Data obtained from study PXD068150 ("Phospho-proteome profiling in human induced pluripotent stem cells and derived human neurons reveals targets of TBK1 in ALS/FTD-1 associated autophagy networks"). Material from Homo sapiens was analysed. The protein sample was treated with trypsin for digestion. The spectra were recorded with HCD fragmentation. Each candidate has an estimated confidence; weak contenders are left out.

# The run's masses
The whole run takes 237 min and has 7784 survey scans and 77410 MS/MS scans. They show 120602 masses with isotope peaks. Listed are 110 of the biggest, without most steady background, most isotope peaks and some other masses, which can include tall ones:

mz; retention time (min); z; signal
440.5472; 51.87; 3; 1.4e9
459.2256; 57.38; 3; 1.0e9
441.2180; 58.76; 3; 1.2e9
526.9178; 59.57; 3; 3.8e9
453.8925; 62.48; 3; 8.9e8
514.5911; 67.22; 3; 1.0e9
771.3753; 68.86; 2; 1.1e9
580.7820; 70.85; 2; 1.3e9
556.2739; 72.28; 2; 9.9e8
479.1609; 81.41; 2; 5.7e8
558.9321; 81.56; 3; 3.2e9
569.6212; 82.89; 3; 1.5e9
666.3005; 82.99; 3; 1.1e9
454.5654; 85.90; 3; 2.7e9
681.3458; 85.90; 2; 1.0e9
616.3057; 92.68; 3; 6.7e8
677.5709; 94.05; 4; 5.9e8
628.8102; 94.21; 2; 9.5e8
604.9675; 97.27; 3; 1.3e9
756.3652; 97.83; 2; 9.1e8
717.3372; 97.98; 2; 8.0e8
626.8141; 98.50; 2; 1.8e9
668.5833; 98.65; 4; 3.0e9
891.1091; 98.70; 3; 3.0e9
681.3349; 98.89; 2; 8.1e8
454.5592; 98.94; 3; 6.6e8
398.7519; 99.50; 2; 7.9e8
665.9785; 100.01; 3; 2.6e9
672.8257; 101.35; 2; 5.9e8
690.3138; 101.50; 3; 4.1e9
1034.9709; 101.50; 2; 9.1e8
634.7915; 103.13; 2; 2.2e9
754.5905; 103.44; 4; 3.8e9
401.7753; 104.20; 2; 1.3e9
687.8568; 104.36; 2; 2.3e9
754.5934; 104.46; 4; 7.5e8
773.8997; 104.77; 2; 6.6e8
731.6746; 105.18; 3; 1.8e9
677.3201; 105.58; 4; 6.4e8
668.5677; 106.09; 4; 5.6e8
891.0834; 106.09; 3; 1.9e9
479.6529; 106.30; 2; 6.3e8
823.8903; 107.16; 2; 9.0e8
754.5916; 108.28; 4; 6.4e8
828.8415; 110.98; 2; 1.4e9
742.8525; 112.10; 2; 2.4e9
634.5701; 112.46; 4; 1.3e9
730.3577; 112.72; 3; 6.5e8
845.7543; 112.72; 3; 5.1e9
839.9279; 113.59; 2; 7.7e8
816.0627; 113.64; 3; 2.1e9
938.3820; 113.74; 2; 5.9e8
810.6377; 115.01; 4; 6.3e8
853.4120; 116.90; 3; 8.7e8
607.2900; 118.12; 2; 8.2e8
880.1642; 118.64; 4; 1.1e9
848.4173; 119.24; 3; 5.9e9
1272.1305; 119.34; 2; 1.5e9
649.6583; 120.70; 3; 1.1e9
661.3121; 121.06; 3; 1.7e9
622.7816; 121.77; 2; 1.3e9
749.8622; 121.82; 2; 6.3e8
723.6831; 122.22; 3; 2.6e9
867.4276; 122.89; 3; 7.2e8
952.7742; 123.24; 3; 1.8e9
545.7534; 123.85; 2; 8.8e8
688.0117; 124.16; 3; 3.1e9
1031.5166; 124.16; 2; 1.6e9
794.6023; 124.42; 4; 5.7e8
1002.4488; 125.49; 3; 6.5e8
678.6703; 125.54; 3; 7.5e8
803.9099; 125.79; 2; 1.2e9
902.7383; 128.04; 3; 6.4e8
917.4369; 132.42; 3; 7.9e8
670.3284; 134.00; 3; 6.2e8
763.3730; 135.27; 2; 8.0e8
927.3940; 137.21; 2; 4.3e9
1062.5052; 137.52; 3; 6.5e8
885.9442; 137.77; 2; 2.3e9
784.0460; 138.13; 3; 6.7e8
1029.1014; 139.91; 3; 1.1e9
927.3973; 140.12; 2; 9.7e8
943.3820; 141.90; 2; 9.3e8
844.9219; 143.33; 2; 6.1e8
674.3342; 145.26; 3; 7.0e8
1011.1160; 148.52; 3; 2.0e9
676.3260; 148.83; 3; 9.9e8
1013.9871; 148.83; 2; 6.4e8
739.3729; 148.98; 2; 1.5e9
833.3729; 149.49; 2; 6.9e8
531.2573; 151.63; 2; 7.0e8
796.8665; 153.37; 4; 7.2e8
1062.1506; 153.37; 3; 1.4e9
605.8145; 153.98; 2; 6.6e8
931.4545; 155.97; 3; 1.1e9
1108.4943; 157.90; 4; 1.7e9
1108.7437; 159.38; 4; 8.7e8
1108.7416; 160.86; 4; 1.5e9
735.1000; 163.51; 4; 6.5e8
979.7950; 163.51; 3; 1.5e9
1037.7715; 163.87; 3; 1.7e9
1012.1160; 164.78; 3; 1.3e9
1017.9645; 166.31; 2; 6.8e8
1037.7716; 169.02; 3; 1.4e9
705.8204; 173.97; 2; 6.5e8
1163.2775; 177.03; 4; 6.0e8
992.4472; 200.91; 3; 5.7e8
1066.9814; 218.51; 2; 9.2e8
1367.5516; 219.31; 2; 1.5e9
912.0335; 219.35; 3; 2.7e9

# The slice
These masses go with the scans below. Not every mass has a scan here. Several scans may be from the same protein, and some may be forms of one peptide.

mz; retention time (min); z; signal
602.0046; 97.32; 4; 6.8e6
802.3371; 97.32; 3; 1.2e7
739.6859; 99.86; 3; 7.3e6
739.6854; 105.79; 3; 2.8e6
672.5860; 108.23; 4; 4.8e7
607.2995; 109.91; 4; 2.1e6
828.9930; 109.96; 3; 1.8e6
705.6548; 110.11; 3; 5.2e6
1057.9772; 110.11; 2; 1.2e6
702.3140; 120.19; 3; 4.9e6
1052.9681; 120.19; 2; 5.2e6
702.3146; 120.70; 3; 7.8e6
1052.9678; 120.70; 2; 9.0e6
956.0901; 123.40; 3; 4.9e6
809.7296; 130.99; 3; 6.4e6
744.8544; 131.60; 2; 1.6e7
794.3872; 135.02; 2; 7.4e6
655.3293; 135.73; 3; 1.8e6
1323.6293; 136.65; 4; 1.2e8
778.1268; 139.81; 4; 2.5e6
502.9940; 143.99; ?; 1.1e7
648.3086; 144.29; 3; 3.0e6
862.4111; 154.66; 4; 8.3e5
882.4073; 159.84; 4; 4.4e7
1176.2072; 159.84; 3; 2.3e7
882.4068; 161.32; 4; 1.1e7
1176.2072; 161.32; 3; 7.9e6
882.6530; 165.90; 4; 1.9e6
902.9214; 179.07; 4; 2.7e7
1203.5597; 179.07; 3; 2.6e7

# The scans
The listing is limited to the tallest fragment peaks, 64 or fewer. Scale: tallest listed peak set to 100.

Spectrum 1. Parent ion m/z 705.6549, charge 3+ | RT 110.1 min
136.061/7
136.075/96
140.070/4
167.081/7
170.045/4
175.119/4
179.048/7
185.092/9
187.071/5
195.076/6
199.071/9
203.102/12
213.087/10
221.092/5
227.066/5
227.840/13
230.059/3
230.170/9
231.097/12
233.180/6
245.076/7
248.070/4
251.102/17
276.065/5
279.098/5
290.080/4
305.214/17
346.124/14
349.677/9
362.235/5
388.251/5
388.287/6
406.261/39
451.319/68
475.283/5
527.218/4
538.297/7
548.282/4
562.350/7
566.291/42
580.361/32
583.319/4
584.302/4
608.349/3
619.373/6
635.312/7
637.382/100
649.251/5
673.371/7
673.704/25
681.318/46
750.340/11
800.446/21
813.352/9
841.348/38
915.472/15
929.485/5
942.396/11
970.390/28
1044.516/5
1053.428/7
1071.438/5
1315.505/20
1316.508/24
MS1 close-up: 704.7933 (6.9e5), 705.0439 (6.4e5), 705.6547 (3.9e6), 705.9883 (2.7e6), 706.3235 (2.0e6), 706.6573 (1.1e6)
Labelled peaks: 451.319: y1 +K[TMTpro], 580.361: y2 +E, 637.382: y3 +G, 800.446: y4 +Y, 915.472: y5 +D, 1044.516: y6 +E, 406.261: b1 +[TMTpro]-T, 566.291: b2 +C[Carbamidomethyl], 681.318: b3 +N[Deamidated], 841.348: b4 +C[Carbamidomethyl], 970.390: b5 +E, 1071.438: b6 +T, 1315.505: b8 +ED, 562.350: y2-H2O, 619.373: y3-H2O, 548.282: b2-H2O, 1053.428: b6-H2O, 538.297: a2, 813.352: a4, 942.396: a5, 187.071: internal-GE, 203.102: internal-ET-CO, 213.087: internal-ET-H2O, 221.092: internal-YG, 227.066: internal-ED-H2O, 231.097: internal-ET, 245.076: internal-ED, 248.070: internal-C[Carbamidomethyl]N[Deamidated]-CO, 251.102: internal-DY-CO, 276.065: internal-C[Carbamidomethyl]N[Deamidated], 279.098: internal-DY, 290.080: internal-C[Carbamidomethyl]E, 346.124: internal-TED, 136.075: immonium Y, 305.214: whole tag, 1316.508: b8 iso1
Candidates, best first:
* [TMTpro]-TC[Carbamidomethyl]N[Deamidated]C[Carbamidomethyl]ETEDYGEK[TMTpro] (0.99)
From: Heterogeneous nuclear ribonucleoprotein U (HNRNPU, Q00839)

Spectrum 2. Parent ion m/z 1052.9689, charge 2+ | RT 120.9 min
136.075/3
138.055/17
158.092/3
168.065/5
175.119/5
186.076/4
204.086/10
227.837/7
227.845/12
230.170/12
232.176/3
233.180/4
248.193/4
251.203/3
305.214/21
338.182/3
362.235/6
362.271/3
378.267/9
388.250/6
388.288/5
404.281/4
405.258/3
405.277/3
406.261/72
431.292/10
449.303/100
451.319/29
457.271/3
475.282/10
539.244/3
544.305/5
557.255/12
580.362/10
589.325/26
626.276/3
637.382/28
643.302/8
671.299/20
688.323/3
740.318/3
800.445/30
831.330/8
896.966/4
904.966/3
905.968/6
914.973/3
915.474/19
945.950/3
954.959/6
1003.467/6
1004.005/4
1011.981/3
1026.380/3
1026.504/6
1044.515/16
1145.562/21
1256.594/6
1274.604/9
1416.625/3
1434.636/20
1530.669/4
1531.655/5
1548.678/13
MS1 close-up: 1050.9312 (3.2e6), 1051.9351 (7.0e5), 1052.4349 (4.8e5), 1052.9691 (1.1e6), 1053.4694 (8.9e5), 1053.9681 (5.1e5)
Relative to scan 1, the neutral mass is about 10.02 Da lighter. The peaks in common include that scan's b1, y1, y2, y3, y4, y5 and y6. Shifted by that mass: that scan's b3 to 671.299, b4 to 831.330.
Labelled peaks: 451.319: y1 +K[TMTpro], 580.362: y2 +E, 637.382: y3 +G, 800.445: y4 +Y, 915.474: y5 +D, 1044.515: y6 +E, 1145.562: y7 +T, 1274.604: y8 +E, 1434.636: y9 +C[Carbamidomethyl], 1548.678: y10 +N, 406.261: b1 +[TMTpro]-T, 557.255: b2 +C[Trioxidation], 671.299: b3 +N, 831.330: b4 +C[Carbamidomethyl], 1026.504: y6-H2O, 1256.594: y8-H2O, 1416.625: y9-H2O, 1530.669: y10-H2O, 1531.655: y10-NH3, 539.244: b2-H2O, 378.267: a1, 643.302: a3, 136.075: immonium Y, 305.214: whole tag
Candidates, best first:
* [TMTpro]-TC[Trioxidation]NC[Carbamidomethyl]ETEDYGEK[TMTpro] (0.90)
From: Heterogeneous nuclear ribonucleoprotein U (HNRNPU, Q00839)

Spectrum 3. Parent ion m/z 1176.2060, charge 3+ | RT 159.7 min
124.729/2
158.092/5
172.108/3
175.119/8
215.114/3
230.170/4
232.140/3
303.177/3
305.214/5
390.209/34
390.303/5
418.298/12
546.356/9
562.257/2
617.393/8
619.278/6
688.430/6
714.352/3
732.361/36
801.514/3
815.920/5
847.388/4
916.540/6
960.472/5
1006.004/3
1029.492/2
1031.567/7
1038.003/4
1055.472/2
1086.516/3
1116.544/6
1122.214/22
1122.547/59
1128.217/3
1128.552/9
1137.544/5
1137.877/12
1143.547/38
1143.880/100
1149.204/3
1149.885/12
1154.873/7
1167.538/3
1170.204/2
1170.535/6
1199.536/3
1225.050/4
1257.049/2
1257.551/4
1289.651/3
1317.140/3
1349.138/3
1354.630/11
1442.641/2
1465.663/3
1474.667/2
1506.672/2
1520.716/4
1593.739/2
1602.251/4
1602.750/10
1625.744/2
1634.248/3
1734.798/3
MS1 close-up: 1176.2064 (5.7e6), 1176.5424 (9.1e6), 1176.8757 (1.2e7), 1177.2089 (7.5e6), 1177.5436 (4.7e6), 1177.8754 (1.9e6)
Labelled peaks: 175.119: y1 +R, 232.140: y2 +G, 303.177: y3 +A, 390.209: y4 +S, 562.257: y6 +GD, 619.278: y7 +G, 732.361: y8 +L, 847.388: y9 +D, 960.472: y10 +L, 418.298: b1 +[TMTpro]-L, 546.356: b2 +Q, 617.393: b3 +A, 688.430: b4 +A, 801.514: b5 +L, 916.540: b6 +D, 1031.567: b7 +D, 1289.651: b9 +EE, 815.920: b13++, 1038.003: b17++, 158.092: y1-NH3, 215.114: y2-NH3, 714.352: y8-H2O, 1029.492: y11-H3PO4, 1354.630: y15-H3PO4, 1199.536: y25-H3PO4++, 1257.049: y26-H3PO4++, 1349.138: b24-H3PO4++, 1474.667: b26-NH3++, 390.303: a1, 1143.547: precursor-H3PO4+++, 1154.873: precursor-CH4SO+++, 1170.204: precursor-H2O+++, 1170.535: precursor-NH3+++, 305.214: whole tag, 1143.880: precursor-H3PO4+++ iso1, 1257.551: y26-H3PO4++ iso1
Candidates, best first:
* [TMTpro]-LQAALDDEEAGGRPAM[Oxidation]EPGNGS[Phospho]LDLGGDSAGR (0.99)
From: Heterogeneous nuclear ribonucleoprotein U (HNRNPU, Q00839)

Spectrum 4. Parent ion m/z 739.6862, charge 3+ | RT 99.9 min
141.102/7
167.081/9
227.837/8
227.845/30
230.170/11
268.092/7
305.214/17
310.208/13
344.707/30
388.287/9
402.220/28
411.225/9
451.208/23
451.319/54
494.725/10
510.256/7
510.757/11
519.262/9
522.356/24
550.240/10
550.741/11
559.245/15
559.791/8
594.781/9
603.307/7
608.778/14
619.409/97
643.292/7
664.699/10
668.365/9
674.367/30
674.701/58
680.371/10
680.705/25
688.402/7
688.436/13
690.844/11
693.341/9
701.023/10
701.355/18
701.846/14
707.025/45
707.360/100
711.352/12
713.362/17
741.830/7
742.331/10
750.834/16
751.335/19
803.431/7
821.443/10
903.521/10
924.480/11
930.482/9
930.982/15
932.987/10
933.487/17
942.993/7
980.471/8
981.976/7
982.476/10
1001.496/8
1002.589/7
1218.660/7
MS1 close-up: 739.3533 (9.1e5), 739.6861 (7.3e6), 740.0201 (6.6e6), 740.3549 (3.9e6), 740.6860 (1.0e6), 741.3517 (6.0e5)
Labelled peaks: 451.319: y1 +K[TMTpro], 522.356: y2 +A, 619.409: y3 +P, 310.208: y3++, 1001.496: y6 +SQS[Phospho], 451.208: b5++, 494.725: b6++ +S, 559.245: b7++ +E, 608.778: b8++ +V, 688.436: y4-H3PO4, 903.521: y6-H3PO4, 1002.589: y7-H3PO4, 1218.660: y9-H3PO4, 688.402: b4-H3PO4, 344.707: b4-H3PO4++, 803.431: b5-H3PO4, 402.220: b5-H3PO4++, 510.256: b7-H3PO4++, 550.240: b7-H2O++, 559.791: b8-H3PO4++, 603.307: b9-H3PO4++, 643.292: b9-H2O++, 750.834: b11-H3PO4++, 707.025: precursor-H3PO4+++, 305.214: whole tag, 550.741: b7-H2O++ iso1, 707.360: precursor-H3PO4+++ iso1, 751.335: b11-H3PO4++ iso1
Candidates, best first:
* [TMTpro]-GRST[Phospho]DSEVSQS[Phospho]PAK[TMTpro] (0.55)
* [TMTpro]-GRS[Phospho]TDSEVSQS[Phospho]PAK[TMTpro] (0.45)
The peaks do not settle the modification site.
From: CCR4-NOT transcription complex subunit 3 (CNOT3, O75175)

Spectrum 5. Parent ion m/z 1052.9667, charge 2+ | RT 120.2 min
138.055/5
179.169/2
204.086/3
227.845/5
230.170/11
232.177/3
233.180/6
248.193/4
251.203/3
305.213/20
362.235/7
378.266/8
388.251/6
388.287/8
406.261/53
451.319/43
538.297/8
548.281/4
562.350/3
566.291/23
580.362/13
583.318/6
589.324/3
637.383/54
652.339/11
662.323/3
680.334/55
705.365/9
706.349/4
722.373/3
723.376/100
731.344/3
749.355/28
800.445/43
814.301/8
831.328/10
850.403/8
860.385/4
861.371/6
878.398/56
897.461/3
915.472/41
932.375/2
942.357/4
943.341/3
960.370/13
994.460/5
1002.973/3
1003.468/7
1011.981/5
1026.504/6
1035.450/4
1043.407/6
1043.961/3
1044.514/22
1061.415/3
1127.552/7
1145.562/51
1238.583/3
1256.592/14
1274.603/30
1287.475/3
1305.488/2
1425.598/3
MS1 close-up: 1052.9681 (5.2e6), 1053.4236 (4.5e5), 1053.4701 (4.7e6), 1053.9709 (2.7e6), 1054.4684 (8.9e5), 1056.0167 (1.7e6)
The same precursor as scan 2. A modification may sit on another residue here, which would move the fragments between the two sites. The peaks in common include scan 2's y1, y2, y3, y4, y5, y6, y7 and y8.
Labelled peaks: 451.319: y1 +K[TMTpro], 580.362: y2 +E, 637.383: y3 +G, 800.445: y4 +Y, 915.472: y5 +D, 1044.514: y6 +E, 1145.562: y7 +T, 1274.603: y8 +E, 1425.598: y9 +C[Trioxidation], 406.261: b1 +[TMTpro]-T, 566.291: b2 +C[Carbamidomethyl], 680.334: b3 +N, 831.328: b4 +C[Trioxidation], 960.370: b5 +E, 1061.415: b6 +T, 1305.488: b8 +ED, 562.350: y2-H2O, 897.461: y5-H2O, 1026.504: y6-H2O, 1127.552: y7-H2O, 1256.592: y8-H2O, 548.281: b2-H2O, 662.323: b3-H2O, 814.301: b4-NH3, 942.357: b5-H2O, 943.341: b5-NH3, 1043.407: b6-H2O, 1287.475: b8-H2O, 378.266: a1, 538.297: a2, 652.339: a3, 932.375: a5, 1043.961: precursor-H2O++, 305.213: whole tag
Candidates, best first:
* [TMTpro]-TC[Carbamidomethyl]NC[Trioxidation]ETEDYGEK[TMTpro] (0.90)
From: Heterogeneous nuclear ribonucleoprotein U (HNRNPU, Q00839)

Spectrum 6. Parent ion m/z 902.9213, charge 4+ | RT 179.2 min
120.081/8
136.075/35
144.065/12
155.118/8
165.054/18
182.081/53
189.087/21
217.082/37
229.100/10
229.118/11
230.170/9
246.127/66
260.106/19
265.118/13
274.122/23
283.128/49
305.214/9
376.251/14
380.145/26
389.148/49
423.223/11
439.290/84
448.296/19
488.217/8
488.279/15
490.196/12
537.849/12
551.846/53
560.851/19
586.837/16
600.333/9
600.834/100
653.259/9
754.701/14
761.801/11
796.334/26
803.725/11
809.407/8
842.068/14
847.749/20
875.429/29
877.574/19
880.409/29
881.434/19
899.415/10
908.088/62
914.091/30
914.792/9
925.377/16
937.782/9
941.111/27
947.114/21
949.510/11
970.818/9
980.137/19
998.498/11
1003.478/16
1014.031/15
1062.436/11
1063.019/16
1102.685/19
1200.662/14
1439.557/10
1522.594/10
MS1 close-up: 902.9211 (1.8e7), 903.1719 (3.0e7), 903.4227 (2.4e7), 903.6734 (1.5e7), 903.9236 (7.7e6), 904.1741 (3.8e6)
Labelled peaks: 182.081: y1 +Y, 283.128: y2 +T, 376.251: b1 +[TMTpro]-A, 488.279: b3++ +K[TMTpro]S[Phospho], 1200.662: b5 +PQ, 600.834: b5++, 998.498: b12++, 1063.019: b13++ +E, 754.701: b14+++ +H, 803.725: b15+++ +F, 842.068: b16+++ +D, 880.409: b17+++ +D, 914.091: b18+++ +T, 947.114: b19+++ +V, 980.137: b20+++ +V, 265.118: y2-H2O, 380.145: y3-H2O, 653.259: y5-H2O, 877.574: b3-H3PO4, 439.290: b3-H3PO4++, 1102.685: b5-H3PO4, 551.846: b5-H3PO4++, 949.510: b12-H3PO4++, 1014.031: b13-H3PO4++, 189.087: internal-DT-CO, 217.082: internal-DT, 229.118: internal-VE, 246.127: internal-C[Carbamidomethyl]L-CO, 260.106: internal-VC[Carbamidomethyl], 274.122: internal-C[Carbamidomethyl]L, 389.148: internal-C[Carbamidomethyl]LD, 423.223: internal-PPVE, 488.217: internal-VC[Carbamidomethyl]LD, 490.196: internal-C[Carbamidomethyl]LDT, 120.081: immonium F, 136.075: immonium Y, 305.214: whole tag
Candidates, best first:
* [TMTpro]-AK[TMTpro]S[Phospho]PQPPVEEEDEHFDDTVVC[Carbamidomethyl]LDTY (0.99)
From: Heterogeneous nuclear ribonucleoprotein U (HNRNPU, Q00839)

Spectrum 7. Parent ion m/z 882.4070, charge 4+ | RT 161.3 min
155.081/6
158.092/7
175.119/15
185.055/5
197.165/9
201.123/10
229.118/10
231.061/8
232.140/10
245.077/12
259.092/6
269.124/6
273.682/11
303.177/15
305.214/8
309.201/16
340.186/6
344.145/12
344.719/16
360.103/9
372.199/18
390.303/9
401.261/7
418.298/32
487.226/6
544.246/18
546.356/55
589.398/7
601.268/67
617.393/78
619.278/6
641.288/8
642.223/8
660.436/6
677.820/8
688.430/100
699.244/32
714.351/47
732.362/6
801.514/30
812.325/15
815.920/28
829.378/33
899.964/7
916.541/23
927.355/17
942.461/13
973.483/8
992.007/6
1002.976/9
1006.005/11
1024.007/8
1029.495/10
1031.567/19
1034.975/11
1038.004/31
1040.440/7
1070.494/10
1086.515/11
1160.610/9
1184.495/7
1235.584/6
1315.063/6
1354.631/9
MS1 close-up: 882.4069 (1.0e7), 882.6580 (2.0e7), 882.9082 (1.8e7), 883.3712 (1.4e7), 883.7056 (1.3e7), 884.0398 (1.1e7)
Same neutral mass as scan 3, in a different charge state, but 2 min later. A modification may sit on another residue here, which would move the fragments between the two sites. The peaks in common include that scan's b5, b6, b7, b13++, b17++, y1, y2 and y3.
Labelled peaks: 175.119: y1 +R, 232.140: y2 +G, 303.177: y3 +A, 642.223: y6 +GDS[Phospho], 699.244: y7 +G, 812.325: y8 +L, 927.355: y9 +D, 1040.440: y10 +L, 1184.495: y12 +GS, 418.298: b1 +[TMTpro]-L, 546.356: b2 +Q, 617.393: b3 +A, 688.430: b4 +A, 801.514: b5 +L, 916.541: b6 +D, 1031.567: b7 +D, 1160.610: b8 +E, 815.920: b13++, 899.964: b15++ +PA, 973.483: b16++ +M[Oxidation], 1038.004: b17++ +E, 158.092: y1-NH3, 372.199: y4-H3PO4, 487.226: y5-H3PO4, 544.246: y6-H3PO4, 601.268: y7-H3PO4, 714.351: y8-H3PO4, 829.378: y9-H3PO4, 942.461: y10-H3PO4, 1029.495: y11-H3PO4, 1354.631: y15-H3PO4, 677.820: y15-H3PO4++, 1034.975: y22-H3PO4++, 1070.494: y23-H3PO4++, 1235.584: b22-NH3++, 390.303: a1, 589.398: a3, 660.436: a4, 155.081: internal-PG, 201.123: internal-SL, 229.118: internal-LD, 231.061: internal-DD, 245.077: internal-DE, 259.092: internal-EE, 269.124: internal-PGN, 344.145: internal-LDD, 360.103: internal-DDE, 305.214: whole tag
Candidates, best first:
* [TMTpro]-LQAALDDEEAGGRPAM[Oxidation]EPGNGSLDLGGDS[Phospho]AGR (0.99)
From: Heterogeneous nuclear ribonucleoprotein U (HNRNPU, Q00839)

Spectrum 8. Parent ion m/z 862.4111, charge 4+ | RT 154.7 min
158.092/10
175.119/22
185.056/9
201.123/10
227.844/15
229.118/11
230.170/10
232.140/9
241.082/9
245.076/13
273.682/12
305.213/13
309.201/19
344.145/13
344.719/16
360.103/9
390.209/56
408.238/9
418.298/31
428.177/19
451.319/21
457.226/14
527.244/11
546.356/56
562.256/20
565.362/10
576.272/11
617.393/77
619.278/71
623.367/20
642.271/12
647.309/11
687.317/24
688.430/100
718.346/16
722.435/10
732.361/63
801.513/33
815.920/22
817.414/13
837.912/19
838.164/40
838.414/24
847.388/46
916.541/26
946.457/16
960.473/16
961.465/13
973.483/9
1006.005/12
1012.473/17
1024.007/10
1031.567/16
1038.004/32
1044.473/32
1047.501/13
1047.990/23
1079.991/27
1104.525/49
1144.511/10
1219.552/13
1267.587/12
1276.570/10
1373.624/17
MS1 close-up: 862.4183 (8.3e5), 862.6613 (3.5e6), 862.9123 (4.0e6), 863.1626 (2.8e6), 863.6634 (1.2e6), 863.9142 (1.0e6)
Relative to scan 3, this peptide measures about 79.98 Da lighter. Shared peaks include scan 3's y1, y2, y4, y6, y7, y8, y9 and y10.
Labelled peaks: 175.119: y1 +R, 232.140: y2 +G, 390.209: y4 +SA, 562.256: y6 +GD, 619.278: y7 +G, 732.361: y8 +L, 847.388: y9 +D, 960.473: y10 +L, 1047.501: y11 +S, 1104.525: y12 +G, 418.298: b1 +[TMTpro]-L, 546.356: b2 +Q, 617.393: b3 +A, 688.430: b4 +A, 801.513: b5 +L, 916.541: b6 +D, 1031.567: b7 +D, 815.920: b13++, 973.483: b16++ +PAM[Oxidation], 1038.004: b17++ +E, 158.092: y1-NH3, 201.123: internal-SL, 229.118: internal-LD, 245.076: internal-DE, 344.145: internal-LDD, 360.103: internal-DDE, 305.213: whole tag
Candidates, best first:
* [TMTpro]-LQAALDDEEAGGRPAM[Oxidation]EPGNGSLDLGGDSAGR (0.90)
From: Heterogeneous nuclear ribonucleoprotein U (HNRNPU, Q00839)

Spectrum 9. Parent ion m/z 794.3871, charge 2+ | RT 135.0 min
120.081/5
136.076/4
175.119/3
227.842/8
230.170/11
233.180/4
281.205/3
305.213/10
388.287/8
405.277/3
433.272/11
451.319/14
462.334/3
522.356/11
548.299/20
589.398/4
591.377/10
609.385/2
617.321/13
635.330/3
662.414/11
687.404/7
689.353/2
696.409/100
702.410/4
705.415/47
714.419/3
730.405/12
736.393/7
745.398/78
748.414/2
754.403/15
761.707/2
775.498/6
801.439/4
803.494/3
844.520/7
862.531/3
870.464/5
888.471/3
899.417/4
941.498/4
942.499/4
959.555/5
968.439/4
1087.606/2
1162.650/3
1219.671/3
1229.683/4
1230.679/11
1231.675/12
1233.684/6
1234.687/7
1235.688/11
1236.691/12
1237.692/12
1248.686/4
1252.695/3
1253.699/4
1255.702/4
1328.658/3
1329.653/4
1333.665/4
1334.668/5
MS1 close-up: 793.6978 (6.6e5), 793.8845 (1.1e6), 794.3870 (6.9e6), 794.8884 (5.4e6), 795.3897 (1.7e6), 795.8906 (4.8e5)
Labelled peaks: 451.319: y1 +K[TMTpro], 522.356: y2 +A, 689.353: y3 +S[Phospho], 433.272: b1 +[TMTpro]-Q, 548.299: b2 +D, 899.417: b5 +S[Phospho]LA, 591.377: y3-H3PO4, 662.414: y4-H3PO4, 775.498: y5-H3PO4, 942.499: y6-H3PO4, 617.321: b3-H3PO4, 730.405: b4-H3PO4, 801.439: b5-H3PO4, 968.439: b6-H3PO4, 405.277: a1, 745.398: precursor-H3PO4++, 305.213: whole tag
Candidates, best first:
* [TMTpro]-QDS[Phospho]LAS[Phospho]AK[TMTpro] (0.99)
From: Sorting nexin-33 (SNX33, Q8WV41)

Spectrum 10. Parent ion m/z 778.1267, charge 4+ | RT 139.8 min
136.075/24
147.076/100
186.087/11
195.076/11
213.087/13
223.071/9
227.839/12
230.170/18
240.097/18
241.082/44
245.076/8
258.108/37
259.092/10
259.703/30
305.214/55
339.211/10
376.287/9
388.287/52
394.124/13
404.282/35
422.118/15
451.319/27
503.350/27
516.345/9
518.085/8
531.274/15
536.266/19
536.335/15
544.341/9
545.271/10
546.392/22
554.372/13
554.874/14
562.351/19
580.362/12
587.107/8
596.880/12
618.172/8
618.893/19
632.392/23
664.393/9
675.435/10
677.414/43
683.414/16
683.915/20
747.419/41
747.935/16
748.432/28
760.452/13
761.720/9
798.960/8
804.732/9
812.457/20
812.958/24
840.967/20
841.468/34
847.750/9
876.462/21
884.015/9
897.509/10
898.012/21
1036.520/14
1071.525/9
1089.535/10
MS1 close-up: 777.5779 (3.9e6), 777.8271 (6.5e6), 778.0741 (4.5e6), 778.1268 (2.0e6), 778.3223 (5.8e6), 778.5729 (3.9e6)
Labelled peaks: 451.319: y1 +K[TMTpro], 580.362: y2 +E, 677.414: y3 +P, 339.211: y3++, 404.282: b1 +[TMTpro]-V, 503.350: b2 +V, 632.392: b3 +E, 747.419: b4 +D, 876.462: b5 +E, 562.351: y2-H2O, 760.452: y4-H3PO4, 596.880: y5-H3PO4++, 1089.535: b8-H3PO4, 376.287: a1, 305.214: whole tag
Candidates, best first:
* [TMTpro]-VVEDEGS[Phospho]SVEM[Oxidation]EQK[TMTpro]T[Phospho]PEK[TMTpro] (0.60)
* [TMTpro]-VVEDEGSS[Phospho]VEM[Oxidation]EQK[TMTpro]T[Phospho]PEK[TMTpro] (0.40)
The peaks do not settle the modification site.
From: Coiled-coil domain-containing protein 82 (CCDC82, Q8N4S0)

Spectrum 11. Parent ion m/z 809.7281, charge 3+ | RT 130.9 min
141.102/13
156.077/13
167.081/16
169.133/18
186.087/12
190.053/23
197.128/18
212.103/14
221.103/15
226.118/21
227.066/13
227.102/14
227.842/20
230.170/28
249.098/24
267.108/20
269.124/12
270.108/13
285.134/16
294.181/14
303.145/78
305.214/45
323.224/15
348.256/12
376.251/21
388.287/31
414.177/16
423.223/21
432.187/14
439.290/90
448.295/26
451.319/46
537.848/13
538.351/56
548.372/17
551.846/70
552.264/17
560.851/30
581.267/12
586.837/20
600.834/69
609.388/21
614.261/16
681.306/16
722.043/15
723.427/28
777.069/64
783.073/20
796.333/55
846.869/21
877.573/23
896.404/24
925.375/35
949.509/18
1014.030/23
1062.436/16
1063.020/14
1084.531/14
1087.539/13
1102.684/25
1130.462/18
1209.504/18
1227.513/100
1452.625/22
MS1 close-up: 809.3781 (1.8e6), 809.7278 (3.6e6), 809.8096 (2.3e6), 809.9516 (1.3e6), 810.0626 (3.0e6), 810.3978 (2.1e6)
Relative to scan 6, the neutral mass is about 1181.49 Da lighter. Recurring here: that scan's b1, b5++ and b13++.
Labelled peaks: 303.145: y2 +HF, 432.187: y3 +E, 1130.462: y9, 1227.513: y10 +P, 614.261: y10++, 1452.625: y12 +PQ, 376.251: b1 +[TMTpro]-A, 600.834: b5++, 1063.020: b13++, 285.134: y2-H2O, 414.177: y3-H2O, 1209.504: y10-H2O, 877.573: b3-H3PO4, 439.290: b3-H3PO4++, 1102.684: b5-H3PO4, 551.846: b5-H3PO4++, 949.509: b12-H3PO4++, 1014.030: b13-H3PO4++, 348.256: a1, 777.069: precursor-H3PO4+++, 169.133: internal-PV-CO, 197.128: internal-PV, 226.118: internal-PQ, 249.098: internal-EH-H2O, 267.108: internal-EH, 294.181: internal-PPV, 423.223: internal-PPVE, 552.264: internal-PPVEE, 681.306: internal-PPVEEE, 305.214: whole tag
Candidates, best first:
* [TMTpro]-AK[TMTpro]S[Phospho]PQPPVEEEDEHF (0.90)
From: Heterogeneous nuclear ribonucleoprotein U (HNRNPU, Q00839)

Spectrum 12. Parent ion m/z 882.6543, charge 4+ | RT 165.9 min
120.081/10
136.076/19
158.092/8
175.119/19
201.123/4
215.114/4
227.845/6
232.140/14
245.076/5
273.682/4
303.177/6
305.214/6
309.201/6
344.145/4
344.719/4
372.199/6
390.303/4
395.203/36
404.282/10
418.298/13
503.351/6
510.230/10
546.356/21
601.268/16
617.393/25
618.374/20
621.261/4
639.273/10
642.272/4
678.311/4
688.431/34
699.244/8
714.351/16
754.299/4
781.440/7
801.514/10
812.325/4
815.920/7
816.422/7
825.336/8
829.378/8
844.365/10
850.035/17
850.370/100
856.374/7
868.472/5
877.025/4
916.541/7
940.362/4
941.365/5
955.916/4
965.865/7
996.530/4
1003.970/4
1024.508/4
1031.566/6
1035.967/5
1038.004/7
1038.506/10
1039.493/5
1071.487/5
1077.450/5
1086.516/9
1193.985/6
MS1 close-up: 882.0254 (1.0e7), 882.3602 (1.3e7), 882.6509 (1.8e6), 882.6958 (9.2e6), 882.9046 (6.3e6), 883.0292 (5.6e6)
Against scan 7, the neutral mass is about 0.99 Da heavier. Shared peaks include that scan's b7, b13++, b17++, y1, y2, y3, y7 and y8.
Labelled peaks: 175.119: y1 +R, 232.140: y2 +G, 303.177: y3 +A, 699.244: y7, 812.325: y8 +L, 418.298: b1 +[TMTpro]-L, 546.356: b2 +Q, 617.393: b3 +A, 688.431: b4 +A, 801.514: b5 +L, 916.541: b6 +D, 1031.566: b7 +D, 815.920: b13++, 1038.004: b17++, 158.092: y1-NH3, 215.114: y2-NH3, 372.199: y4-H3PO4, 601.268: y7-H3PO4, 714.351: y8-H3PO4, 829.378: y9-H3PO4, 678.311: y15-H3PO4++, 390.303: a1, 344.145: internal-LDD, 305.214: whole tag, 816.422: b13++ iso1, 1038.506: b17++ iso1
Candidates, best first:
* [TMTpro]-LQAALDDEEAGGRPAM[Oxidation]EPGN[Deamidated]GSLDLGGDS[Phospho]AGR (0.85)
* none of these (0.15)
From: Heterogeneous nuclear ribonucleoprotein U (HNRNPU, Q00839)

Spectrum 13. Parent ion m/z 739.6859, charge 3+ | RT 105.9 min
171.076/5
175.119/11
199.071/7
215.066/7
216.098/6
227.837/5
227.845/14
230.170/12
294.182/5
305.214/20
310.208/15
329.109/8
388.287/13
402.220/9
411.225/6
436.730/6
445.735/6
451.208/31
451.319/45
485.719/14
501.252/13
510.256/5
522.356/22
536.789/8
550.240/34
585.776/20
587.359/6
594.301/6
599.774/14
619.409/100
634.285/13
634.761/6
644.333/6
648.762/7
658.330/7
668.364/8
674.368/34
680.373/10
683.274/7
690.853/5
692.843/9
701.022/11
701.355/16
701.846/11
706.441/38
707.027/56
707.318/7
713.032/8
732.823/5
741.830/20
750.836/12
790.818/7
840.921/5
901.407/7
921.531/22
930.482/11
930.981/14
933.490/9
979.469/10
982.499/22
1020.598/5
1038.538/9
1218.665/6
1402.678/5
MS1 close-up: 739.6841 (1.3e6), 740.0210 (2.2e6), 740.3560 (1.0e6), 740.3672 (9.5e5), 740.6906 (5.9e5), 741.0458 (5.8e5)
Labelled peaks: 451.319: y1 +K[TMTpro], 522.356: y2 +A, 619.409: y3 +P, 310.208: y3++, 706.441: y4 +S, 921.531: y6 +SQ, 1020.598: y7 +V, 901.407: b5, 451.208: b5++, 648.762: b8++ +S[Phospho]EV, 1218.665: y9-H3PO4, 587.359: b3-H3PO4, 294.182: b3-H3PO4++, 402.220: b5-H3PO4++, 485.719: b6-H3PO4++, 550.240: b7-H3PO4++, 599.774: b8-H3PO4++, 683.274: b9-H2O++, 707.318: b10-H3PO4++, 750.836: b11-H3PO4++, 790.818: b11-H2O++, 707.027: precursor-H3PO4+++, 216.098: internal-SQ, 305.214: whole tag
Candidates, best first:
* [TMTpro]-GRS[Phospho]TDS[Phospho]EVSQSPAK[TMTpro] (0.98)
From: CCR4-NOT transcription complex subunit 3 (CNOT3, O75175)

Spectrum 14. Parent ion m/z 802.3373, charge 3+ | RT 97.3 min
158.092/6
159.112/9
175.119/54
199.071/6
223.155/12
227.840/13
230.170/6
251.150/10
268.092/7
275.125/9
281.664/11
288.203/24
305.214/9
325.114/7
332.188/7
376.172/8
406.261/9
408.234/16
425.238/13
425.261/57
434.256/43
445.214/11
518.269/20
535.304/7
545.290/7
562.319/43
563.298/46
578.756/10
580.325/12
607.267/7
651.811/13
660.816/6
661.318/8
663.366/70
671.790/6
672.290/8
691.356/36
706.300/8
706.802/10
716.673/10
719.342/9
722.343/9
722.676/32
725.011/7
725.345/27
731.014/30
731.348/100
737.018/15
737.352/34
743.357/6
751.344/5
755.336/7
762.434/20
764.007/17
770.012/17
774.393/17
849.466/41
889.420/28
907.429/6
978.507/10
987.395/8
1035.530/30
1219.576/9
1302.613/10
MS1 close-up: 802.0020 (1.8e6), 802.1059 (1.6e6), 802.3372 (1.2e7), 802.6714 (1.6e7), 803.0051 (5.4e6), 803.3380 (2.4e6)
Labelled peaks: 175.119: y1 +R, 288.203: y2 +I, 425.261: y3 +H, 562.319: y4 +H, 281.664: y4++, 663.366: y5 +T, 332.188: y5++, 762.434: y6 +V, 849.466: y7 +S, 425.238: y7++, 978.507: y8 +E, 1035.530: y9 +G, 518.269: y9++, 434.256: b1 +[TMTpro]-E, 563.298: b2 +E, 691.356: b3 +Q, 987.395: b5 +T[Phospho]D, 158.092: y1-NH3, 408.234: y3-NH3, 1219.576: y11-H3PO4, 660.816: y12-H3PO4++, 545.290: b2-H2O, 774.393: b4-H3PO4, 889.420: b5-H3PO4, 406.261: a1, 535.304: a2, 223.155: internal-HI-CO, 251.150: internal-HI, 275.125: internal-HH, 376.172: internal-THH, 305.214: whole tag, 661.318: y12-H3PO4++ iso1
Candidates, best first:
* [TMTpro]-EEQT[Phospho]DTS[Phospho]DGESVTHHIR (0.80)
* [TMTpro]-EEQT[Phospho]DT[Phospho]SDGESVTHHIR (0.15)
The peaks do not settle the modification site.
From: Guanine nucleotide-binding protein-like 1 (GNL1, P36915)

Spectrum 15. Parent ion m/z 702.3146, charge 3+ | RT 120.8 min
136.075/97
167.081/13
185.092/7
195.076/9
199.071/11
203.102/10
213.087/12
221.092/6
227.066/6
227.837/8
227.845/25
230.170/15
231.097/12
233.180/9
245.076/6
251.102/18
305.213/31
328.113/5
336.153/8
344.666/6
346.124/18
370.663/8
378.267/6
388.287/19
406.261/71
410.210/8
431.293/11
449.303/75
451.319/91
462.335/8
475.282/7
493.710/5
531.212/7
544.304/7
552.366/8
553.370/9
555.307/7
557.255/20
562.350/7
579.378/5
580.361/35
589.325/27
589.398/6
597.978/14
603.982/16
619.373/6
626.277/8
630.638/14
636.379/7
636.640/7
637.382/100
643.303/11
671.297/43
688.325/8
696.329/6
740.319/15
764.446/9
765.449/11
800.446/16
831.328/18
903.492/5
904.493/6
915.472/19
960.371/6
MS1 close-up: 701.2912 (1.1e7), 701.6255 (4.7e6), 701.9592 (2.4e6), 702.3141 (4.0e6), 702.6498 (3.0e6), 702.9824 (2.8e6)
The same neutral mass as scan 2, at another charge and at about the same time. Shared peaks include scan 2's b2, b3, b4, y1, y2, y3, y4 and y5.
Labelled peaks: 451.319: y1 +K[TMTpro], 580.361: y2 +E, 637.382: y3 +G, 800.446: y4 +Y, 915.472: y5 +D, 406.261: b1 +[TMTpro]-T, 557.255: b2 +C[Trioxidation], 671.297: b3 +N, 831.328: b4 +C[Carbamidomethyl], 960.371: b5 +E, 562.350: y2-H2O, 619.373: y3-H2O, 378.267: a1, 643.303: a3, 203.102: internal-ET-CO, 213.087: internal-ET-H2O, 221.092: internal-YG, 227.066: internal-ED-H2O, 231.097: internal-ET, 245.076: internal-ED, 328.113: internal-TED-H2O, 346.124: internal-TED, 136.075: immonium Y, 305.213: whole tag
Candidates, best first:
* [TMTpro]-TC[Trioxidation]NC[Carbamidomethyl]ETEDYGEK[TMTpro] (0.90)
From: Heterogeneous nuclear ribonucleoprotein U (HNRNPU, Q00839)

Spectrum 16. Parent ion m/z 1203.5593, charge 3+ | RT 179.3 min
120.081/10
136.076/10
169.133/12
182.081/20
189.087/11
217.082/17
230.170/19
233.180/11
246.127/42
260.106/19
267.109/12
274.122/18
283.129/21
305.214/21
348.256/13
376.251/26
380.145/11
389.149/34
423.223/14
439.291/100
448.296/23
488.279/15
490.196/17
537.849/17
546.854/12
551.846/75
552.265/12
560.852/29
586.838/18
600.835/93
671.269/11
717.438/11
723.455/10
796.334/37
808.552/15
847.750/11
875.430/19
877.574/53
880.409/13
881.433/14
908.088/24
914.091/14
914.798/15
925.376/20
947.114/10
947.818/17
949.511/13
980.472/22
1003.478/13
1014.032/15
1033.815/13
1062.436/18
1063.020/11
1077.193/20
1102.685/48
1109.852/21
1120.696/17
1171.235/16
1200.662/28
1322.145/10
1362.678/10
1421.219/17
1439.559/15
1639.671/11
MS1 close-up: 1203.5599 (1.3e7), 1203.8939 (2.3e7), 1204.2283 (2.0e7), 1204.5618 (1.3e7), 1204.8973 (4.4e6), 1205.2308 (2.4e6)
Same neutral mass as scan 6, at another charge and at about the same time. Shared peaks include scan 6's b1, b3++, b5, b5++, b13++, y1 and y2.
Labelled peaks: 182.081: y1 +Y, 283.129: y2 +T, 671.269: y5 +C[Carbamidomethyl]LD, 376.251: b1 +[TMTpro]-A, 808.552: b2 +K[TMTpro], 488.279: b3++ +S[Phospho], 1200.662: b5 +PQ, 600.835: b5++, 1063.020: b13++, 380.145: y3-H2O, 877.574: b3-H3PO4, 439.291: b3-H3PO4++, 1102.685: b5-H3PO4, 551.846: b5-H3PO4++, 949.511: b12-H3PO4++, 1014.032: b13-H3PO4++, 348.256: a1, 189.087: internal-DT-CO, 217.082: internal-DT, 246.127: internal-C[Carbamidomethyl]L-CO, 260.106: internal-VC[Carbamidomethyl], 267.109: internal-EH, 274.122: internal-C[Carbamidomethyl]L, 389.149: internal-C[Carbamidomethyl]LD, 423.223: internal-PPVE, 490.196: internal-C[Carbamidomethyl]LDT, 552.265: internal-PPVEE, 120.081: immonium F, 136.076: immonium Y, 305.214: whole tag
Candidates, best first:
* [TMTpro]-AK[TMTpro]S[Phospho]PQPPVEEEDEHFDDTVVC[Carbamidomethyl]LDTY (0.90)
From: Heterogeneous nuclear ribonucleoprotein U (HNRNPU, Q00839)

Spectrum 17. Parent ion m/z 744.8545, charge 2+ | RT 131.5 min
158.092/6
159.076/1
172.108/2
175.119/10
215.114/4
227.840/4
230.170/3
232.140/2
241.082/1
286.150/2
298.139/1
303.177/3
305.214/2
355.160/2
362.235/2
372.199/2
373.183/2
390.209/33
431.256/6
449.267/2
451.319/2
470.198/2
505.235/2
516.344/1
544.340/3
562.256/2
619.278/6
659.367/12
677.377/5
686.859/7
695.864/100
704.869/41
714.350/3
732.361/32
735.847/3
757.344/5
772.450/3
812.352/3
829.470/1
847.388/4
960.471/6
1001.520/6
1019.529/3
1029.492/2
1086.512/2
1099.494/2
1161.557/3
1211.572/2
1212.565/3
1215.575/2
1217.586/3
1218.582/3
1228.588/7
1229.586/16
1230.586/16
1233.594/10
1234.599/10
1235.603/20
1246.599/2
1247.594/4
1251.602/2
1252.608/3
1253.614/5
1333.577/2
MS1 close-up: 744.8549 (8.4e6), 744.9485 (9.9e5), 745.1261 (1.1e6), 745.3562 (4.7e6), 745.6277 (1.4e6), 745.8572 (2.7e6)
Relative to scan 3, the neutral mass is about 2037.90 Da lighter. Recurring here: scan 3's y2, y3, y4, y6, y7, y8, y9 and y10.
Labelled peaks: 175.119: y1 +R, 232.140: y2 +G, 303.177: y3 +A, 390.209: y4 +S, 505.235: y5 +D, 562.256: y6 +G, 619.278: y7 +G, 732.361: y8 +L, 847.388: y9 +D, 960.471: y10 +L, 362.235: b1 +[TMTpro]-G, 757.344: b4 +S[Phospho]LD, 1099.494: b8, 158.092: y1-NH3, 215.114: y2-NH3, 286.150: y3-NH3, 372.199: y4-H2O, 373.183: y4-NH3, 714.350: y8-H2O, 1029.492: y11-H3PO4, 431.256: b2-H3PO4, 544.340: b3-H3PO4, 659.367: b4-H3PO4, 772.450: b5-H3PO4, 829.470: b6-H3PO4, 1001.520: b8-H3PO4, 695.864: precursor-H3PO4++, 735.847: precursor-H2O++, 159.076: internal-SA, 305.214: whole tag
Candidates, best first:
* [TMTpro]-GS[Phospho]LDLGGDSAGR (0.99)
From: Heterogeneous nuclear ribonucleoprotein U (HNRNPU, Q00839)

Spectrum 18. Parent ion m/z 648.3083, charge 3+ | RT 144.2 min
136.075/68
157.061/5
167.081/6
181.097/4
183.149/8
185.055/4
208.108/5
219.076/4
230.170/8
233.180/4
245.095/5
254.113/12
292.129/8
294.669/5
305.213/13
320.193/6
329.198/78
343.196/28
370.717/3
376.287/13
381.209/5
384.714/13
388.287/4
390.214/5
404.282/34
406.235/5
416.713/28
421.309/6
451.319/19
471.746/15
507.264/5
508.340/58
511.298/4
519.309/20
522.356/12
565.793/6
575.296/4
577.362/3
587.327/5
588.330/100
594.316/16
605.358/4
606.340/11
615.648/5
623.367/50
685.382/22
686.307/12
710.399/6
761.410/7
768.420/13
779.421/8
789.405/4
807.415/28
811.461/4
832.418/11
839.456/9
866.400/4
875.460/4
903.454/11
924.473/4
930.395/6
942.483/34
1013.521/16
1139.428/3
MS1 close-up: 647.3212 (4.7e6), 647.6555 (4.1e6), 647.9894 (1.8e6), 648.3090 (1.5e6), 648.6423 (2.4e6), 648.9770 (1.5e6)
Labelled peaks: no ion series assigned
Candidates, best first: unassigned

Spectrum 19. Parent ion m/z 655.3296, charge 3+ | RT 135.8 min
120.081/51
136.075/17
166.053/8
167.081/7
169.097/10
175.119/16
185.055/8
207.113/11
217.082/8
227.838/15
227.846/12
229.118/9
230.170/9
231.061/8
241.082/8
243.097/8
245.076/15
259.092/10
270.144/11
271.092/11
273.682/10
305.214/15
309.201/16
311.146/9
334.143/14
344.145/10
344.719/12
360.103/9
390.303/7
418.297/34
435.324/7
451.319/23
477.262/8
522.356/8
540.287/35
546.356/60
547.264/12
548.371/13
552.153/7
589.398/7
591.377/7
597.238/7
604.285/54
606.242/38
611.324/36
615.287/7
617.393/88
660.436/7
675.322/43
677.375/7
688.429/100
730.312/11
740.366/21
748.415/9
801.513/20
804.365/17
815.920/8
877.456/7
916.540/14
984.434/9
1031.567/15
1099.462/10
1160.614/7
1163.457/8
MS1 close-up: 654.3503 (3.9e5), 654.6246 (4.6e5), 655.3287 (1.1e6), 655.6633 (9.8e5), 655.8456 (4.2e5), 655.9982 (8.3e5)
Against scan 8, this peptide measures about 1482.65 Da lighter. The peaks in common include scan 8's b1, b2, b3, b4, b5, b6, b7 and b13++.
Labelled peaks: 166.053: y1 +M[Oxidation], 334.143: y3 +PA, 547.264: y5 +GR, 604.285: y6 +G, 675.322: y7 +A, 804.365: y8 +E, 1163.457: y11 +DDE, 418.297: b1 +[TMTpro]-L, 546.356: b2 +Q, 617.393: b3 +A, 688.429: b4 +A, 801.513: b5 +L, 916.540: b6 +D, 1031.567: b7 +D, 1160.614: b8 +E, 815.920: b13++, 270.144: y3-CH4SO, 540.287: y6-CH4SO, 611.324: y7-CH4SO, 740.366: y8-CH4SO, 984.434: y10-CH4SO, 1099.462: y11-CH4SO, 390.303: a1, 589.398: a3, 660.436: a4, 169.097: internal-PA, 217.082: internal-DE-CO, 229.118: internal-LD, 231.061: internal-DD, 241.082: internal-EE-H2O, 245.076: internal-DE, 259.092: internal-EE, 344.145: internal-LDD, 360.103: internal-DDE, 305.214: whole tag
Candidates, best first:
* [TMTpro]-LQAALDDEEAGGRPAM[Oxidation] (0.99)
From: Heterogeneous nuclear ribonucleoprotein U (HNRNPU, Q00839)

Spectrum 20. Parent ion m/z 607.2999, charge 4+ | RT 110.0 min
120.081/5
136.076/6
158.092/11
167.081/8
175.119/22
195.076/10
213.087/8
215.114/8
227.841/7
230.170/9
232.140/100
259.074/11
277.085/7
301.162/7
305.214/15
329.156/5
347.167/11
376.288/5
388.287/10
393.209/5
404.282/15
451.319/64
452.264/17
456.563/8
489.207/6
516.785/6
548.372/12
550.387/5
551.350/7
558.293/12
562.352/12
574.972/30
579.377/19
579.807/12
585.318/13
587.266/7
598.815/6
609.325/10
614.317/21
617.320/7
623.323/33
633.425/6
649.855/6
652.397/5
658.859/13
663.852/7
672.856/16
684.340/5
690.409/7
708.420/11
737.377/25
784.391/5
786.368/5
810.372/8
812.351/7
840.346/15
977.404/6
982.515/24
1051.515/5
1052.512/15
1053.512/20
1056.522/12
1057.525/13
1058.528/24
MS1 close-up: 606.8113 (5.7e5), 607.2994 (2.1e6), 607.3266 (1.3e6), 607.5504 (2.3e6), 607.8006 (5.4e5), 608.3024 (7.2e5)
Labelled peaks: 451.319: y1 +K[TMTpro], 579.377: y2 +Q, 708.420: y3 +E, 452.264: b5++, 516.785: b6++ +E, 786.368: b11++, 562.352: y2-NH3, 690.409: y3-H2O, 579.807: b8-H3PO4++, 623.323: b9-H3PO4++, 672.856: b10-H3PO4++, 737.377: b11-H3PO4++, 305.214: whole tag
Candidates, best first:
* [TMTpro]-RVVEDEGS[Phospho]SVEM[Oxidation]EQK[TMTpro] (0.80)
* [TMTpro]-RVVEDEGSS[Phospho]VEM[Oxidation]EQK[TMTpro] (0.15)
The peaks do not settle the modification site.
From: Coiled-coil domain-containing protein 82 (CCDC82, Q8N4S0)

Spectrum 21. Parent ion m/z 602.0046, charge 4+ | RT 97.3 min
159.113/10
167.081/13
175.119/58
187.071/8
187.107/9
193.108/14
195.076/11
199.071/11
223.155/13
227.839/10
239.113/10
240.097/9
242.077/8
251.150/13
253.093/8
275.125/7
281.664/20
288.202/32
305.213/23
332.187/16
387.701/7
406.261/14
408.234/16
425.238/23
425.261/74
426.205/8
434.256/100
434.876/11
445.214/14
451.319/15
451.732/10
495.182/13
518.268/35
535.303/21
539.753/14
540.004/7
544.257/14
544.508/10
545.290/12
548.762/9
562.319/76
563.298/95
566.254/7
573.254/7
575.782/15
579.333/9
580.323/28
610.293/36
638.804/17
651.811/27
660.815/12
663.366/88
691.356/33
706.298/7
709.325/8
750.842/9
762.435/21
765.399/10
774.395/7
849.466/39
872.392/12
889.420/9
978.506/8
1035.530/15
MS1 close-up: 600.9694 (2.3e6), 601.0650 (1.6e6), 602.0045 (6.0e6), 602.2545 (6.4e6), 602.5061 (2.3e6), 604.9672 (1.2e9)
Labelled peaks: 175.119: y1 +R, 288.202: y2 +I, 425.261: y3 +H, 562.319: y4 +H, 281.664: y4++, 663.366: y5 +T, 332.187: y5++, 762.435: y6 +V, 849.466: y7 +S, 425.238: y7++, 978.506: y8 +E, 1035.530: y9 +G, 518.268: y9++, 575.782: y10++ +D, 434.256: b1 +[TMTpro]-E, 563.298: b2 +E, 691.356: b3 +Q, 408.234: y3-NH3, 610.293: y11-H3PO4++, 660.815: y12-H3PO4++, 545.290: b2-H2O, 774.395: b4-H3PO4, 889.420: b5-H3PO4, 406.261: a1, 535.303: a2, 159.113: internal-SV-CO, 187.071: internal-GE, 187.107: internal-SV, 223.155: internal-HI-CO, 239.113: internal-TH, 251.150: internal-HI, 275.125: internal-HH, 305.213: whole tag
Candidates, best first:
* [TMTpro]-EEQT[Phospho]DTS[Phospho]DGESVTHHIR (0.95)
* [TMTpro]-EEQT[Phospho]DT[Phospho]SDGESVTHHIR (0.05)
The peaks do not settle the modification site.
From: Guanine nucleotide-binding protein-like 1 (GNL1, P36915)

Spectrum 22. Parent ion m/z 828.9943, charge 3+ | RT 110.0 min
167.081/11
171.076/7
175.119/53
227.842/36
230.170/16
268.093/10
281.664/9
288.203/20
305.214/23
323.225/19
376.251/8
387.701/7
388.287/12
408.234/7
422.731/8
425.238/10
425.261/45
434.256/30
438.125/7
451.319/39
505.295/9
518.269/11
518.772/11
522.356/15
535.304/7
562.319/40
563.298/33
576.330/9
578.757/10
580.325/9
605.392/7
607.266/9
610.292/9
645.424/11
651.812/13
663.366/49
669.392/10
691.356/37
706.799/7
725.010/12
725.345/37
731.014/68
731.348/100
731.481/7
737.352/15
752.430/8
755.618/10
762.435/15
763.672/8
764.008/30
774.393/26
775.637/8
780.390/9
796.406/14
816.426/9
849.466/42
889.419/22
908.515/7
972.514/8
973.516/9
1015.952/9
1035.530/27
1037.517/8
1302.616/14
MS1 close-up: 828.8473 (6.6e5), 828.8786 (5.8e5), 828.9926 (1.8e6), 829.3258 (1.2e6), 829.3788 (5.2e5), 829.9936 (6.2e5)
Relative to scan 21, this peptide measures about 79.97 Da heavier. The peaks in common include that scan's y4, y4++, y5, y6, y7, y7++, y9 and y9++.
Labelled peaks: 175.119: y1 +R, 288.203: y2 +I, 425.261: y3 +H, 562.319: y4 +H, 281.664: y4++, 663.366: y5 +T, 762.435: y6 +V, 849.466: y7 +S, 425.238: y7++, 1035.530: y9 +GE, 518.269: y9++, 434.256: b1 +[TMTpro]-E, 563.298: b2 +E, 691.356: b3 +Q, 408.234: y3-NH3, 610.292: y11-H3PO4++, 774.393: b4-H3PO4, 889.419: b5-H3PO4, 535.304: a2, 305.214: whole tag, 518.772: y9++ iso1
Candidates, best first:
* [TMTpro]-EEQT[Phospho]DT[Phospho]S[Phospho]DGESVTHHIR (0.98)
From: Guanine nucleotide-binding protein-like 1 (GNL1, P36915)

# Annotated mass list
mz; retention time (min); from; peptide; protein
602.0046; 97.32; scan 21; [TMTpro]-EEQT[Phospho]DTS[Phospho]DGESVTHHIR (site uncertain); GNL1
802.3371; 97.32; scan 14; [TMTpro]-EEQT[Phospho]DTS[Phospho]DGESVTHHIR (site uncertain); GNL1
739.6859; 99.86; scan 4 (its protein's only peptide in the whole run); [TMTpro]-GRST[Phospho]DSEVSQS[Phospho]PAK[TMTpro] (site uncertain); CNOT3 (rests on one peptide)
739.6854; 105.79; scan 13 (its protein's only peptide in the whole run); [TMTpro]-GRS[Phospho]TDS[Phospho]EVSQSPAK[TMTpro]; CNOT3 (rests on one peptide)
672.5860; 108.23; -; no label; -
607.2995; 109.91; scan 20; [TMTpro]-RVVEDEGS[Phospho]SVEM[Oxidation]EQK[TMTpro] (site uncertain); CCDC82
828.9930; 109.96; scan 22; [TMTpro]-EEQT[Phospho]DT[Phospho]S[Phospho]DGESVTHHIR; GNL1
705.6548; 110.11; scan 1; [TMTpro]-TC[Carbamidomethyl]N[Deamidated]C[Carbamidomethyl]ETEDYGEK[TMTpro]; HNRNPU
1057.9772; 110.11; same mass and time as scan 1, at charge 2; [TMTpro]-TC[Carbamidomethyl]N[Deamidated]C[Carbamidomethyl]ETEDYGEK[TMTpro]; HNRNPU
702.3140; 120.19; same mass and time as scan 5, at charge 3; [TMTpro]-TC[Carbamidomethyl]NC[Trioxidation]ETEDYGEK[TMTpro]; HNRNPU
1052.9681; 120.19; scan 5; [TMTpro]-TC[Carbamidomethyl]NC[Trioxidation]ETEDYGEK[TMTpro]; HNRNPU
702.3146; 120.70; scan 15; [TMTpro]-TC[Trioxidation]NC[Carbamidomethyl]ETEDYGEK[TMTpro]; HNRNPU
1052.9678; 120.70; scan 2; [TMTpro]-TC[Trioxidation]NC[Carbamidomethyl]ETEDYGEK[TMTpro]; HNRNPU
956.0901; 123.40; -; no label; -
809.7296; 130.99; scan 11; [TMTpro]-AK[TMTpro]S[Phospho]PQPPVEEEDEHF; HNRNPU
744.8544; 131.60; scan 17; [TMTpro]-GS[Phospho]LDLGGDSAGR; HNRNPU
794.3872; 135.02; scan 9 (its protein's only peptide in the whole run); [TMTpro]-QDS[Phospho]LAS[Phospho]AK[TMTpro]; SNX33 (rests on one peptide)
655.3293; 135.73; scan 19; [TMTpro]-LQAALDDEEAGGRPAM[Oxidation]; HNRNPU
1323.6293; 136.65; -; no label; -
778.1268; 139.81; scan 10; [TMTpro]-VVEDEGS[Phospho]SVEM[Oxidation]EQK[TMTpro]T[Phospho]PEK[TMTpro] (site uncertain); CCDC82
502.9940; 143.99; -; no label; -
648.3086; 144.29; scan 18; no label; -
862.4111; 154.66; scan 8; [TMTpro]-LQAALDDEEAGGRPAM[Oxidation]EPGNGSLDLGGDSAGR; HNRNPU
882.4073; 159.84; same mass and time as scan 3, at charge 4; [TMTpro]-LQAALDDEEAGGRPAM[Oxidation]EPGNGS[Phospho]LDLGGDSAGR; HNRNPU
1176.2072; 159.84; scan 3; [TMTpro]-LQAALDDEEAGGRPAM[Oxidation]EPGNGS[Phospho]LDLGGDSAGR; HNRNPU
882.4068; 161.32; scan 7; [TMTpro]-LQAALDDEEAGGRPAM[Oxidation]EPGNGSLDLGGDS[Phospho]AGR; HNRNPU
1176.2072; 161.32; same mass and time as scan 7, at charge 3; [TMTpro]-LQAALDDEEAGGRPAM[Oxidation]EPGNGSLDLGGDS[Phospho]AGR; HNRNPU
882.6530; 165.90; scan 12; [TMTpro]-LQAALDDEEAGGRPAM[Oxidation]EPGN[Deamidated]GSLDLGGDS[Phospho]AGR; HNRNPU
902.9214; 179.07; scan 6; [TMTpro]-AK[TMTpro]S[Phospho]PQPPVEEEDEHFDDTVVC[Carbamidomethyl]LDTY; HNRNPU
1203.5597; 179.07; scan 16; [TMTpro]-AK[TMTpro]S[Phospho]PQPPVEEEDEHFDDTVVC[Carbamidomethyl]LDTY; HNRNPU

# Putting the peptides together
- Scans 1, 2, 3, 5, 6, 7, 8, 11, 12, 15, 16, 17 and 19: 6 peptides of Heterogeneous nuclear ribonucleoprotein U (HNRNPU, Q00839). These scans cover residues 38-69, 269-293 and 388-399 of its 825 residues.
- Scans 10 and 20: 2 peptides of Coiled-coil domain-containing protein 82 (CCDC82, Q8N4S0). These scans cover residues 212-230 of its 544 residues.